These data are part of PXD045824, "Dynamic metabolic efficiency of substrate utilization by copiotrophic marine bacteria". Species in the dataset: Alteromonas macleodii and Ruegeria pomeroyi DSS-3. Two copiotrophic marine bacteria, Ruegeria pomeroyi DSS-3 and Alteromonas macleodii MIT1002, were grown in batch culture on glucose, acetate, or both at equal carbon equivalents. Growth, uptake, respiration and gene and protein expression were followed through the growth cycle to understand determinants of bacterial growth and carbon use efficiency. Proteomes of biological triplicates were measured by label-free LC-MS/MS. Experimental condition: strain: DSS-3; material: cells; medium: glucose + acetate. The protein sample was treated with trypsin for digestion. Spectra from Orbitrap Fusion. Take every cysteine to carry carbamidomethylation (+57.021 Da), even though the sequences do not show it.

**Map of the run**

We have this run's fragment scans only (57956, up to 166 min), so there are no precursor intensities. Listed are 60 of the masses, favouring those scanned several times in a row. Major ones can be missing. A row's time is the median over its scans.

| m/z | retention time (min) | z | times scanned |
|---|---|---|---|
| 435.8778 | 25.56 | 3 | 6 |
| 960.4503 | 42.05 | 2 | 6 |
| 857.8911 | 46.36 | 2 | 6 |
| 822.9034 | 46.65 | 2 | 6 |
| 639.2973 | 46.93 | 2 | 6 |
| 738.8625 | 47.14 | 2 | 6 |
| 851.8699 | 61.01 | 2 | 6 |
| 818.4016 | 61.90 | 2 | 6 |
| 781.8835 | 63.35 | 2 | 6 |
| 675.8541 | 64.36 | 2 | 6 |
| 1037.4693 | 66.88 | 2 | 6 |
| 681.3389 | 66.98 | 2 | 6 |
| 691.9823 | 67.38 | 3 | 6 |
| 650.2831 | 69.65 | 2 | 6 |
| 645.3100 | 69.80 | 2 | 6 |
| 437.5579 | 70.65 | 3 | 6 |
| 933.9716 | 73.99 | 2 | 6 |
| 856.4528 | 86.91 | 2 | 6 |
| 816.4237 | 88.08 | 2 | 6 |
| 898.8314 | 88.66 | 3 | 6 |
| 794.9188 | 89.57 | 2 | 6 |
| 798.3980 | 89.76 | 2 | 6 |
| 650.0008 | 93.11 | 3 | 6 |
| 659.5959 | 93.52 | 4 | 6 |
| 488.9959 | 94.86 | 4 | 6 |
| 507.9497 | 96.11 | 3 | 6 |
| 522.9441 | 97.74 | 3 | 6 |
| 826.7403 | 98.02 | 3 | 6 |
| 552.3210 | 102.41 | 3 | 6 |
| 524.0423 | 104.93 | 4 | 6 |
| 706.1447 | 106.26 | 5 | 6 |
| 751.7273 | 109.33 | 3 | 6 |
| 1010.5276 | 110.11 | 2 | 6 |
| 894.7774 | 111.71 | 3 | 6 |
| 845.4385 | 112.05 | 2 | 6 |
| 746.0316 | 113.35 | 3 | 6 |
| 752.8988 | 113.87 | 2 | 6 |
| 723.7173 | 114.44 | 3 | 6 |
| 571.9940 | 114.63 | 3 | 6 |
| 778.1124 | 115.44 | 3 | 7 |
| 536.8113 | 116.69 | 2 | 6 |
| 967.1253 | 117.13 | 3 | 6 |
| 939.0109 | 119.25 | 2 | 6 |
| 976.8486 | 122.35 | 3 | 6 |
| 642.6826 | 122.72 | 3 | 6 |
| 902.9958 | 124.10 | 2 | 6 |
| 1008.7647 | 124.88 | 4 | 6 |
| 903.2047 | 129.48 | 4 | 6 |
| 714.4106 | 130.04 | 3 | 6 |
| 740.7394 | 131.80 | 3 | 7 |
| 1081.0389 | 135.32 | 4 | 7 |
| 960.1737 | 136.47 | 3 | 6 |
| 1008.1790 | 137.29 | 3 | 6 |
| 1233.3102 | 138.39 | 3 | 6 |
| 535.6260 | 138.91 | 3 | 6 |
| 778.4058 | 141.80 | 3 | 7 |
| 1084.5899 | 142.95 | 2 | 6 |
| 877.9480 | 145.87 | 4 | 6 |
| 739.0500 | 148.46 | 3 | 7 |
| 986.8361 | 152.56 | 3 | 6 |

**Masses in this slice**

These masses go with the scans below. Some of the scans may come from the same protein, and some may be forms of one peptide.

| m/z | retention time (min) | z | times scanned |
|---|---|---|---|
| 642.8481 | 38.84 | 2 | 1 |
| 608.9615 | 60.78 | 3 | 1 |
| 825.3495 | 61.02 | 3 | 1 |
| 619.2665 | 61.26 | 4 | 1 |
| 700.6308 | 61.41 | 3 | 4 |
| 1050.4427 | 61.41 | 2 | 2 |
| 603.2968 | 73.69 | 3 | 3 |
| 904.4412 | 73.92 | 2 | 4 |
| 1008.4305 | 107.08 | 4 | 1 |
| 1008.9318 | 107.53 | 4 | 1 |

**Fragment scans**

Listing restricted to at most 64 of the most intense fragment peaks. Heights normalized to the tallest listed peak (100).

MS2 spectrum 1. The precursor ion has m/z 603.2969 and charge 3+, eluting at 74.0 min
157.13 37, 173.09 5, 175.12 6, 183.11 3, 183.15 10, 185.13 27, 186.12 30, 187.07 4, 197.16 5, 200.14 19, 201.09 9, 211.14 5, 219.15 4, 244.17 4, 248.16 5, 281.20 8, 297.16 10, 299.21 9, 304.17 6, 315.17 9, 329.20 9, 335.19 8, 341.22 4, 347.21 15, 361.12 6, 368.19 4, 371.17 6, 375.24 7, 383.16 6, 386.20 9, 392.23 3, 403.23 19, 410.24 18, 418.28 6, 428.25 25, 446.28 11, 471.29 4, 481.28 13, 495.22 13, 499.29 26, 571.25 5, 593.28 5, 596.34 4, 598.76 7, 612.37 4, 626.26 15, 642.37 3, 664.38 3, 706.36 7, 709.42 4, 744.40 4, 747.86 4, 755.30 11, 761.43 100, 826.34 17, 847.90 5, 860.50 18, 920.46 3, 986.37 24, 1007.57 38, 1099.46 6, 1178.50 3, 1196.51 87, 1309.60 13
Peaks accounted for: 248.16: y2; 335.19: y3; 495.22: y4; 626.26: y5; 755.30: y6; 826.34: y7; 986.37: y8; 1099.46: y9; 1196.51: y10; 598.76: y10^2; 1309.60: y11; 747.86: y13^2; 847.90: y15^2; 185.13: b2; 499.29: b5; 612.37: b6; 709.42: b7; 1178.50: y10-18; 481.28: b5-18; 157.13: a2; 471.29: a5; 173.09: internal AE-28; 183.15: internal LP-28; 186.12: internal GK; 187.07: internal EG; 201.09: internal AE; 211.14: internal LP; 297.16: internal EGK-18; 299.21: internal GKL; 315.17: internal EGK; 361.12: internal CAE; 371.17: internal PIC; 386.20: internal AEGK; 428.25: internal EGKL; 571.25: internal PICAE
Matches:
  IAEGKLPICAEMCSTK | 0.99
From: Formate dehydrogenase, iron-sulfur subunit, putative (SPO1795, Q5LSH3)

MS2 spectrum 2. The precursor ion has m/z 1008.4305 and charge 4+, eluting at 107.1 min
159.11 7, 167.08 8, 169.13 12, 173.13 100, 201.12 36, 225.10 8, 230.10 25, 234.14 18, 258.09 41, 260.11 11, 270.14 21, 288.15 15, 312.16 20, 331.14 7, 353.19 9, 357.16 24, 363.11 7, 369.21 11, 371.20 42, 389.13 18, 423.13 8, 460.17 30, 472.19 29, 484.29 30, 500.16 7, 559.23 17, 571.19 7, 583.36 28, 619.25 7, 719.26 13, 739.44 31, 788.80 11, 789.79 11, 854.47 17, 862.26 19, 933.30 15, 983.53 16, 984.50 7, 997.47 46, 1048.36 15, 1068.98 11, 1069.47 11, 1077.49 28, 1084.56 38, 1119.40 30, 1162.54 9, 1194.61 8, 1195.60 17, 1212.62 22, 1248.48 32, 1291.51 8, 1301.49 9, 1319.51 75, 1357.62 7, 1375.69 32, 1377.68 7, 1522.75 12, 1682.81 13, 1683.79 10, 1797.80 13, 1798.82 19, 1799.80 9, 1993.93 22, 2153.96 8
Peaks accounted for: 234.14: y2; 371.20: y3; 484.29: y4; 583.36: y5; 739.44: y7; 854.47: y8; 1084.56: y10; 1212.62: y11; 1375.69: y12; 1522.75: y13; 1797.80: y15; 1993.93: y17; 997.47: y17^2; 2153.96: y18; 1077.49: y18^2; 1162.54: y20^2; 201.12: b2; 288.15: b3; 1248.48: b11; 1319.51: b12; 788.80: b14^2; 353.19: y3-18; 1194.61: y11-18; 1195.60: y11-17; 1068.98: y18-17^2; 270.14: b3-18; 369.21: b4-18; 1301.49: b12-18; 173.13: a2; 1291.51: a12; 225.10: internal HS; 230.10: internal PC-28; 258.09: internal PC; 260.11: internal VC; 312.16: internal PVD; 331.14: internal VAC; 357.16: internal VCP; 363.11: internal ACM; 389.13: internal PCM; 423.13: internal DCF; 460.17: internal APCM; 472.19: internal CPVD; 500.16: internal HCSD; 559.23: internal PCMAV; 619.25: internal PVDCF; 719.26: internal PCMAVC; 1798.82: y15 M+1
Matches:
  SISVACMHCSDAPCMAVCPVDCFYQTEDGVVLHSK | 0.99
From: Formate dehydrogenase, iron-sulfur subunit, putative (SPO1795, Q5LSH3)

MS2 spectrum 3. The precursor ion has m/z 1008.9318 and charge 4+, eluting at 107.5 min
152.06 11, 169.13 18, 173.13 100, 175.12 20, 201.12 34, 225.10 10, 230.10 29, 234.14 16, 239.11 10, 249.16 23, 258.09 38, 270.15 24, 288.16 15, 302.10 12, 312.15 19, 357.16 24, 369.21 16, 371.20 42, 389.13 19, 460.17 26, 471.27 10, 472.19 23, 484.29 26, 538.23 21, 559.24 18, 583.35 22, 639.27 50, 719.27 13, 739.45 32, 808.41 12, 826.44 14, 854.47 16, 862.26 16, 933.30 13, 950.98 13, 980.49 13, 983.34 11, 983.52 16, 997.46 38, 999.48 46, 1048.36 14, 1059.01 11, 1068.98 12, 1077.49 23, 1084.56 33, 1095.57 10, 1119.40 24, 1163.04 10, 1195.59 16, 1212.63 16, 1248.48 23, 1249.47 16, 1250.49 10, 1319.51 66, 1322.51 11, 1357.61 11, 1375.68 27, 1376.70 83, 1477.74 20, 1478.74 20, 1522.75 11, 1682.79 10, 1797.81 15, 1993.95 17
Peaks accounted for: 234.14: y2; 371.20: y3; 484.29: y4; 583.35: y5; 739.45: y7; 854.47: y8; 983.52: y9; 1084.56: y10; 1212.63: y11; 1375.68: y12; 1522.75: y13; 1682.79: y14; 1797.81: y15; 1993.95: y17; 997.46: y17^2; 1077.49: y18^2; 201.12: b2; 288.16: b3; 1248.48: b11; 1319.51: b12; 1195.59: y11-17; 1068.98: y18-17^2; 270.15: b3-18; 369.21: b4-18; 173.13: a2; 225.10: internal HS; 230.10: internal PC-28; 258.09: internal PC; 302.10: internal EDG; 312.15: internal PVD; 357.16: internal VCP; 389.13: internal PCM; 460.17: internal APCM; 472.19: internal CPVD; 559.24: internal PCMAV; 719.27: internal PCMAVC
Matches:
  SISVACMHCSDAPCMAVCPVDCFYQTEDGVVLHSK picked at isotope +2 | 0.99
From: Formate dehydrogenase, iron-sulfur subunit, putative (SPO1795, Q5LSH3)

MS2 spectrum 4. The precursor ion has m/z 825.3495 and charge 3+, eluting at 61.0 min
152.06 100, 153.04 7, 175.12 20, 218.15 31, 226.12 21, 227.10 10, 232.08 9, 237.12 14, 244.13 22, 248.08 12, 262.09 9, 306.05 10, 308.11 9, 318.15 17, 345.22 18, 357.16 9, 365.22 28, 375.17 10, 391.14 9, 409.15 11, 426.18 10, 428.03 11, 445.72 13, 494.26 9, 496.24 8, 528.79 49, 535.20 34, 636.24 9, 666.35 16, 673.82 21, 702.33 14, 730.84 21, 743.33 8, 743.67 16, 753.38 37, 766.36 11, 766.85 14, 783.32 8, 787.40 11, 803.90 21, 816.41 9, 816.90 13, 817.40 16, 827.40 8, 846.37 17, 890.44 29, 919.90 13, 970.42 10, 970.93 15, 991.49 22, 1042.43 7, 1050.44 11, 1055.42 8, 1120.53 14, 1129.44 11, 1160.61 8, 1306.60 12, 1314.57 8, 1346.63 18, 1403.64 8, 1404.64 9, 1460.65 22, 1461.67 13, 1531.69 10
Peaks accounted for: 218.15: y2; 365.22: y3; 494.26: y4; 666.35: y6; 753.38: y7; 890.44: y8; 445.72: y8^2; 496.24: y9^2; 1120.53: y10; 1346.63: y12; 673.82: y12^2; 1403.64: y13; 702.33: y13^2; 730.84: y14^2; 1531.69: y15; 766.36: y15^2; 846.37: y16^2; 919.90: y17^2; 970.42: y18^2; 1050.44: y19^2; 743.33: y20^3; 375.17: b3; 535.20: b4; 636.24: b5; 783.32: b6; 1055.42: b19^2; 357.16: b3-18; 227.10: internal PE; 244.13: internal DK; 262.09: internal CT; 308.11: internal FC; 391.14: internal CTF-18; 409.15: internal CTF; 743.67: y20^3 M+1; 970.93: y18^2 M+1; 1404.64: y13 M+1
Matches:
  MDKCTFCAGGPEETHSTAEFAK | 0.99
From: Formate dehydrogenase, iron-sulfur subunit, putative (SPO1795, Q5LSH3)

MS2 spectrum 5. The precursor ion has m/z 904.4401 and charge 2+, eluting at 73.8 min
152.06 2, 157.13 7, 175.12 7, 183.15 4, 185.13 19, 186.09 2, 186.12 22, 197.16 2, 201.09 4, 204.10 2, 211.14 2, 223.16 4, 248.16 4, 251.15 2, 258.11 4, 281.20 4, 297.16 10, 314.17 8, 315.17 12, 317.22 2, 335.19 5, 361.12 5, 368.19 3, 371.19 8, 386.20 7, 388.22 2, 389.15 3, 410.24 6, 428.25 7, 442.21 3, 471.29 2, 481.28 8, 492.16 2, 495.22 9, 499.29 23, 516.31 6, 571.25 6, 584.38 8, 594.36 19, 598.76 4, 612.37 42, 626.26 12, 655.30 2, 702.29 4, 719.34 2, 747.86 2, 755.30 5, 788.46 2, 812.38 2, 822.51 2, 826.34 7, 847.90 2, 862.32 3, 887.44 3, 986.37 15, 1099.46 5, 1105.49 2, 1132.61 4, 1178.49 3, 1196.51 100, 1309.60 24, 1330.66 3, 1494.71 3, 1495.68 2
The same neutral mass as scan 1, in a different charge state and at about the same time. The peaks in common include scan 1's y7, y8, y9, y10, y10^2, y11, y13^2 and y15^2.
Peaks accounted for: 248.16: y2; 335.19: y3; 495.22: y4; 626.26: y5; 755.30: y6; 826.34: y7; 986.37: y8; 1099.46: y9; 1196.51: y10; 598.76: y10^2; 1309.60: y11; 655.30: y11^2; 1494.71: y13; 747.86: y13^2; 812.38: y14^2; 847.90: y15^2; 185.13: b2; 314.17: b3; 371.19: b4; 499.29: b5; 612.37: b6; 822.51: b8; 1178.49: y10-18; 481.28: b5-18; 594.36: b6-18; 157.13: a2; 471.29: a5; 584.38: a6; 183.15: internal LP-28; 186.12: internal GK; 201.09: internal AE; 211.14: internal LP; 258.11: internal AEG; 297.16: internal EGK-18; 315.17: internal EGK; 361.12: internal CAE; 386.20: internal AEGK; 428.25: internal EGKL; 442.21: internal PICA; 492.16: internal CAEM; 571.25: internal PICAE; 702.29: internal PICAEM
Matches:
  IAEGKLPICAEMCSTK | 0.99
From: Formate dehydrogenase, iron-sulfur subunit, putative (SPO1795, Q5LSH3)

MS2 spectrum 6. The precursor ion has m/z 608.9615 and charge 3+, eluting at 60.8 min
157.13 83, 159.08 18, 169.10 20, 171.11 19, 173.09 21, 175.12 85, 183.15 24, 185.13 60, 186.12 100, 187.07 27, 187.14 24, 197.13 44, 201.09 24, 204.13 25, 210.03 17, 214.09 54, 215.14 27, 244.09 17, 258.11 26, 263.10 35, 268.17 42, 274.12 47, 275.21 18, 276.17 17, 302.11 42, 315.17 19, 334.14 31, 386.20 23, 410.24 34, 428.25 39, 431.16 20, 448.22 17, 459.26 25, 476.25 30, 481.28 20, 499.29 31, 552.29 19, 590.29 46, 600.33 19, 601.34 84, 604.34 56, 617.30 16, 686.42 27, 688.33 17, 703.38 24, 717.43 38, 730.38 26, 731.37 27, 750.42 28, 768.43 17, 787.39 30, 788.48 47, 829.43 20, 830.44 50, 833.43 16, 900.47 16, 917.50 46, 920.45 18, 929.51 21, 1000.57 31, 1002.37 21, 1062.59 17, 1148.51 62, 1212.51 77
Peaks accounted for: 1002.37: y8; 1212.51: y10; 185.13: b2; 499.29: b5; 1148.51: y10-64; 481.28: b5-18; 157.13: a2
Matches:
  IAEGKLPICAEM[Oxidation]CSTK picked at isotope +1 | 0.40
From: Formate dehydrogenase, iron-sulfur subunit, putative (SPO1795, Q5LSH3), if the peptide is right

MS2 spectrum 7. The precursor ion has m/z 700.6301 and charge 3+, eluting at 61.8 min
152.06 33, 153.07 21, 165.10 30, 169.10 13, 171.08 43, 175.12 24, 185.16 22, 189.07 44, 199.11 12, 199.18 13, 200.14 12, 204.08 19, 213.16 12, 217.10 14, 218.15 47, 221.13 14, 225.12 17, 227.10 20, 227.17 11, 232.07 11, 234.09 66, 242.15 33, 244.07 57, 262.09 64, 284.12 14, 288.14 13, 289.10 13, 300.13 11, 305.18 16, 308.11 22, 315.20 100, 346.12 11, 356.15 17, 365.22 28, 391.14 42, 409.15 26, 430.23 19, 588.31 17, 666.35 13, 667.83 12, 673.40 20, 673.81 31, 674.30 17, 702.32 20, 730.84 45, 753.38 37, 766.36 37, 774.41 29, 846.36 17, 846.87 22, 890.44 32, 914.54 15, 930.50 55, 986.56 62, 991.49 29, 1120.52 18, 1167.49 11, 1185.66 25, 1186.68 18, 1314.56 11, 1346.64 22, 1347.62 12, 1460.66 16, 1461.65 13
Against scan 4, this peptide measures about 374.16 Da lighter. Shared peaks include that scan's y7, y8, y10, y12^2, y13^2, y14^2, y15^2 and y16^2. Moved by the same mass: that scan's b5 to 262.09 (b2 here), b6 to 409.15 (b3 here).
Peaks accounted for: 218.15: y2; 365.22: y3; 666.35: y6; 753.38: y7; 890.44: y8; 991.49: y9; 1120.52: y10; 673.81: y12^2; 702.32: y13^2; 1460.66: y14; 730.84: y14^2; 766.36: y15^2; 846.36: y16^2; 262.09: b2; 409.15: b3; 200.14: y2-18; 244.07: b2-18; 391.14: b3-18; 234.09: a2; 284.12: internal GPE; 289.10: internal CAG; 346.12: internal CAGG; 356.15: internal PEE; 846.87: y16^2 M+1
Matches:
  CTFCAGGPEETHSTAEFAK | 0.99
From: Formate dehydrogenase, iron-sulfur subunit, putative (SPO1795, Q5LSH3)

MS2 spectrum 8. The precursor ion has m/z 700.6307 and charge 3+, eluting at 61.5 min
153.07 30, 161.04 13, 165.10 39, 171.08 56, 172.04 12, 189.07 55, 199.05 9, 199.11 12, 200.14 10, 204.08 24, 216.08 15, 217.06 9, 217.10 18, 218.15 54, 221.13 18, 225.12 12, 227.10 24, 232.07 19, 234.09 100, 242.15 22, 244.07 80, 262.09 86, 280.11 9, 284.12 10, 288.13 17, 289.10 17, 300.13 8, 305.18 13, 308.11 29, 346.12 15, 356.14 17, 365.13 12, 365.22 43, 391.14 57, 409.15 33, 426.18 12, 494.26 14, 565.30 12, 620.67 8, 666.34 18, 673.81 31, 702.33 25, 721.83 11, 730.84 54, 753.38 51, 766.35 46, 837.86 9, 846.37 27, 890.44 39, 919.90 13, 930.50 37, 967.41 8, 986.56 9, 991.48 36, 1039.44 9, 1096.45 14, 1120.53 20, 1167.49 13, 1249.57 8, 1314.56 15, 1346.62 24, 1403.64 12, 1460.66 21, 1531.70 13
The same precursor as scan 7 and at about the same time. The peaks in common include that scan's y9, y10, y12^2, y13^2, y14, y14^2, y15^2 and y16^2.
Peaks accounted for: 218.15: y2; 365.22: y3; 494.26: y4; 565.30: y5; 666.34: y6; 753.38: y7; 890.44: y8; 991.48: y9; 1120.53: y10; 1249.57: y11; 1346.62: y12; 673.81: y12^2; 1403.64: y13; 702.33: y13^2; 1460.66: y14; 730.84: y14^2; 1531.70: y15; 766.35: y15^2; 846.37: y16^2; 919.90: y17^2; 262.09: b2; 409.15: b3; 200.14: y2-18; 721.83: y14-18^2; 837.86: y16-17^2; 244.07: b2-18; 391.14: b3-18; 234.09: a2; 199.11: internal PE-28; 204.08: internal CA-28; 227.10: internal PE; 232.07: internal CA; 280.11: internal FC-28; 284.12: internal GPE; 289.10: internal CAG; 308.11: internal FC; 346.12: internal CAGG; 356.14: internal PEE
Matches:
  CTFCAGGPEETHSTAEFAK | 0.99
From: Formate dehydrogenase, iron-sulfur subunit, putative (SPO1795, Q5LSH3)

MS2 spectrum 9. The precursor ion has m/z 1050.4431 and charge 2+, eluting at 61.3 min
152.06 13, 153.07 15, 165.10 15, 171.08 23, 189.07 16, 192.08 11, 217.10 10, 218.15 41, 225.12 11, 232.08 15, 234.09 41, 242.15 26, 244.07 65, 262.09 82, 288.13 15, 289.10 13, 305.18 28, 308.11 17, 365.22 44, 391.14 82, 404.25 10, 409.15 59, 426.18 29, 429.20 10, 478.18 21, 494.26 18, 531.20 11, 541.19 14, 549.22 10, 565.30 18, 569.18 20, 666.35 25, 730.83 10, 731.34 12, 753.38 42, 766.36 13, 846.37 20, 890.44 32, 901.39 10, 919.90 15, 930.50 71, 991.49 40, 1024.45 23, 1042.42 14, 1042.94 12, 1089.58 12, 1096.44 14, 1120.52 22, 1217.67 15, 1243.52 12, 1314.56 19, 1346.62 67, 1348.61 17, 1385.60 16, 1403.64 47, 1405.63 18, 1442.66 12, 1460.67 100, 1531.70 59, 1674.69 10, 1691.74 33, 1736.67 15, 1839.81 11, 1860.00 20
Same neutral mass as scan 8, in a different charge state and at about the same time. Recurring here: that scan's y12, y13, y14, y14^2, y15, y15^2, y16^2 and y17^2.
Peaks accounted for: 218.15: y2; 365.22: y3; 494.26: y4; 565.30: y5; 666.35: y6; 753.38: y7; 890.44: y8; 991.49: y9; 1120.52: y10; 1346.62: y12; 1403.64: y13; 1460.67: y14; 730.83: y14^2; 1531.70: y15; 766.36: y15^2; 1691.74: y16; 846.37: y16^2; 919.90: y17^2; 262.09: b2; 409.15: b3; 569.18: b4; 1442.66: y14-18; 244.07: b2-18; 391.14: b3-18; 234.09: a2; 541.19: a4; 232.08: internal CA; 289.10: internal CAG; 308.11: internal FC; 731.34: y14^2 M+1
Matches:
  CTFCAGGPEETHSTAEFAK | 0.99
From: Formate dehydrogenase, iron-sulfur subunit, putative (SPO1795, Q5LSH3)

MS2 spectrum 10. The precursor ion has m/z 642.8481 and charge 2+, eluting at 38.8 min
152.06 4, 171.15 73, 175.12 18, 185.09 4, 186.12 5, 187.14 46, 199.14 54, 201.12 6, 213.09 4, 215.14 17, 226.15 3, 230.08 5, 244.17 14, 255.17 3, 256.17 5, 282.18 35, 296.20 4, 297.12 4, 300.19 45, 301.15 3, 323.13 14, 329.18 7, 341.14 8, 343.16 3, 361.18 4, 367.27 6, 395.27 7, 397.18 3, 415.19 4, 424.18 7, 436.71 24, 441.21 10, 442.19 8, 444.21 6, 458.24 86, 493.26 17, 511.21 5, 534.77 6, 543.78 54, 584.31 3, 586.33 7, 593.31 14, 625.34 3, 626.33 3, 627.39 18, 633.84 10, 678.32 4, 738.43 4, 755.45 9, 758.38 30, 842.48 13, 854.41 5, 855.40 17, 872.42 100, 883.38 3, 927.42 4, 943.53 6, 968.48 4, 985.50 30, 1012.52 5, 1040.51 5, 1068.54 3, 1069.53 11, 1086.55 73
Peaks accounted for: 175.12: y1; 361.18: y3; 458.24: y4; 586.33: y5; 758.38: y7; 872.42: y8; 436.71: y8^2; 985.50: y9; 493.26: y9^2; 1086.55: y10; 543.78: y10^2; 593.31: y11^2; 199.14: b2; 300.19: b3; 441.21: y4-17; 625.34: y6-18; 626.33: y6-17; 854.41: y8-18; 855.40: y8-17; 968.48: y9-17; 1068.54: y10-18; 1069.53: y10-17; 534.77: y10-18^2; 584.31: y11-18^2; 282.18: b3-18; 395.27: b4-18; 171.15: a2; 633.84: parent-18^2; 186.12: internal GK; 187.14: internal TI-28; 201.12: internal VT; 215.14: internal TI; 226.15: internal KP; 230.08: internal ND; 301.15: internal DGK; 329.18: internal TIN; 343.16: internal IND; 415.19: internal NDGK; 444.21: internal TIND
Matches:
  VVTINDGKPGER | 0.99
From: Formate dehydrogenase, iron-sulfur subunit, putative (SPO1795, Q5LSH3)

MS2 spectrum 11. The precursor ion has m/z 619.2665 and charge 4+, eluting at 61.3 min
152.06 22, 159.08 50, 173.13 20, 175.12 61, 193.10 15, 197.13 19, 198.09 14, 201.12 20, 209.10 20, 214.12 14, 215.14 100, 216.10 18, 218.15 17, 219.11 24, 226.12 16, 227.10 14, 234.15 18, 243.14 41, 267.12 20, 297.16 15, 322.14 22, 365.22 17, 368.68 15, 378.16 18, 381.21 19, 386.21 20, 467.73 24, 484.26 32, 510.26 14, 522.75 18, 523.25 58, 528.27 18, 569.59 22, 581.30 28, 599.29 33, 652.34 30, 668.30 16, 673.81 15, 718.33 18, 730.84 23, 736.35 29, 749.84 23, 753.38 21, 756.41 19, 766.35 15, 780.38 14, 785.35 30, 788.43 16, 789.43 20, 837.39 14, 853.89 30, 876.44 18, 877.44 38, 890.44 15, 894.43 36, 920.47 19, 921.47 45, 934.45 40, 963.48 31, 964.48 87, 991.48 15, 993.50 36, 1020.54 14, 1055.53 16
The same neutral mass as scan 4, in a different charge state and at about the same time. Shared peaks include scan 4's y2, y3, y7, y8, y12^2, y14^2 and y15^2.
Peaks accounted for: 218.15: y2; 365.22: y3; 753.38: y7; 890.44: y8; 991.48: y9; 673.81: y12^2; 730.84: y14^2; 766.35: y15^2; 201.12: y2-17; 736.35: y7-17; 368.68: y7-17^2
Matches:
  MDKCTFCAGGPEETHSTAEFAK | 0.90
From: Formate dehydrogenase, iron-sulfur subunit, putative (SPO1795, Q5LSH3)
Probably co-isolated: EIVNQAAEFSK (2+), giving 234.15: y2; 243.14: b2; 381.21: y3; 510.26: y4; 581.30: y5; 652.34: y6; 894.43: y8; 993.50: y9

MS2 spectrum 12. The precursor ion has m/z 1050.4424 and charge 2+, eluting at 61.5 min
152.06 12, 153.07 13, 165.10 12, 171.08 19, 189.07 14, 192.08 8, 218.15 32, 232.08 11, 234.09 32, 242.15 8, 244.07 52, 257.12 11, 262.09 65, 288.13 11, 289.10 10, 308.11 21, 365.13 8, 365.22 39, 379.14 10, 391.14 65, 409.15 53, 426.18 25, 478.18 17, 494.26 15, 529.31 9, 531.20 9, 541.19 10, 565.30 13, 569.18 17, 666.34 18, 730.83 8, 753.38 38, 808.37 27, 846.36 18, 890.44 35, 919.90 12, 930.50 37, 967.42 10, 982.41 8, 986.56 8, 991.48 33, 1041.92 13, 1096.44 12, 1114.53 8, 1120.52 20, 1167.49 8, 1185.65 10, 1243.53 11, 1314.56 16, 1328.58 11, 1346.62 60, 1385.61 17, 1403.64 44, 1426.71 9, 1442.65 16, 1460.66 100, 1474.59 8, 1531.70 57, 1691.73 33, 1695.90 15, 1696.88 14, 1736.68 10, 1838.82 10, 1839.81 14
Same neutral mass as scan 8, at another charge and at about the same time. Recurring here: that scan's y10, y12, y13, y14, y14^2, y15, y16^2 and y17^2.
Peaks accounted for: 218.15: y2; 365.22: y3; 494.26: y4; 565.30: y5; 666.34: y6; 753.38: y7; 890.44: y8; 991.48: y9; 1120.52: y10; 1346.62: y12; 1403.64: y13; 1460.66: y14; 730.83: y14^2; 1531.70: y15; 1691.73: y16; 846.36: y16^2; 919.90: y17^2; 262.09: b2; 409.15: b3; 569.18: b4; 1442.65: y14-18; 244.07: b2-18; 391.14: b3-18; 234.09: a2; 541.19: a4; 232.08: internal CA; 289.10: internal CAG; 308.11: internal FC; 379.14: internal FCA
Matches:
  CTFCAGGPEETHSTAEFAK | 0.99
From: Formate dehydrogenase, iron-sulfur subunit, putative (SPO1795, Q5LSH3)

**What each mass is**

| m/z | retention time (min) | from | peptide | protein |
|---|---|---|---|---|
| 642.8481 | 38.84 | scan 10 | VVTINDGKPGER | Formate dehydrogenase, iron-sulfur subunit, putative (Q5LSH3) |
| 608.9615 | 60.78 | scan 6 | IAEGKLPICAEM[Oxidation]CSTK picked at isotope +1 (only a guess) | Formate dehydrogenase, iron-sulfur subunit, putative (Q5LSH3), if the peptide is right |
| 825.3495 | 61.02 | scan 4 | MDKCTFCAGGPEETHSTAEFAK | Formate dehydrogenase, iron-sulfur subunit, putative (Q5LSH3) |
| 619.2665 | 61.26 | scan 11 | MDKCTFCAGGPEETHSTAEFAK | Formate dehydrogenase, iron-sulfur subunit, putative (Q5LSH3) |
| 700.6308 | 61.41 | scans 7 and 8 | CTFCAGGPEETHSTAEFAK | Formate dehydrogenase, iron-sulfur subunit, putative (Q5LSH3) |
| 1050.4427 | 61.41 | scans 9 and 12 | CTFCAGGPEETHSTAEFAK | Formate dehydrogenase, iron-sulfur subunit, putative (Q5LSH3) |
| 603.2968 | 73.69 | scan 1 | IAEGKLPICAEMCSTK | Formate dehydrogenase, iron-sulfur subunit, putative (Q5LSH3) |
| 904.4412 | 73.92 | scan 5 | IAEGKLPICAEMCSTK | Formate dehydrogenase, iron-sulfur subunit, putative (Q5LSH3) |
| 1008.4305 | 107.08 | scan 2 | SISVACMHCSDAPCMAVCPVDCFYQTEDGVVLHSK | Formate dehydrogenase, iron-sulfur subunit, putative (Q5LSH3) |
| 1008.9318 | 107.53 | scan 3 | SISVACMHCSDAPCMAVCPVDCFYQTEDGVVLHSK picked at isotope +2 | Formate dehydrogenase, iron-sulfur subunit, putative (Q5LSH3) |

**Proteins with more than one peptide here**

- Scans 1, 2, 3, 4, 5, 7, 8, 9, 10, 11 and 12: 5 peptides of Formate dehydrogenase, iron-sulfur subunit, putative (SPO1795, Q5LSH3). These scans cover residues 38-84, 116-137 and 143-158 of its 197 residues. Scan 6 may belong here too.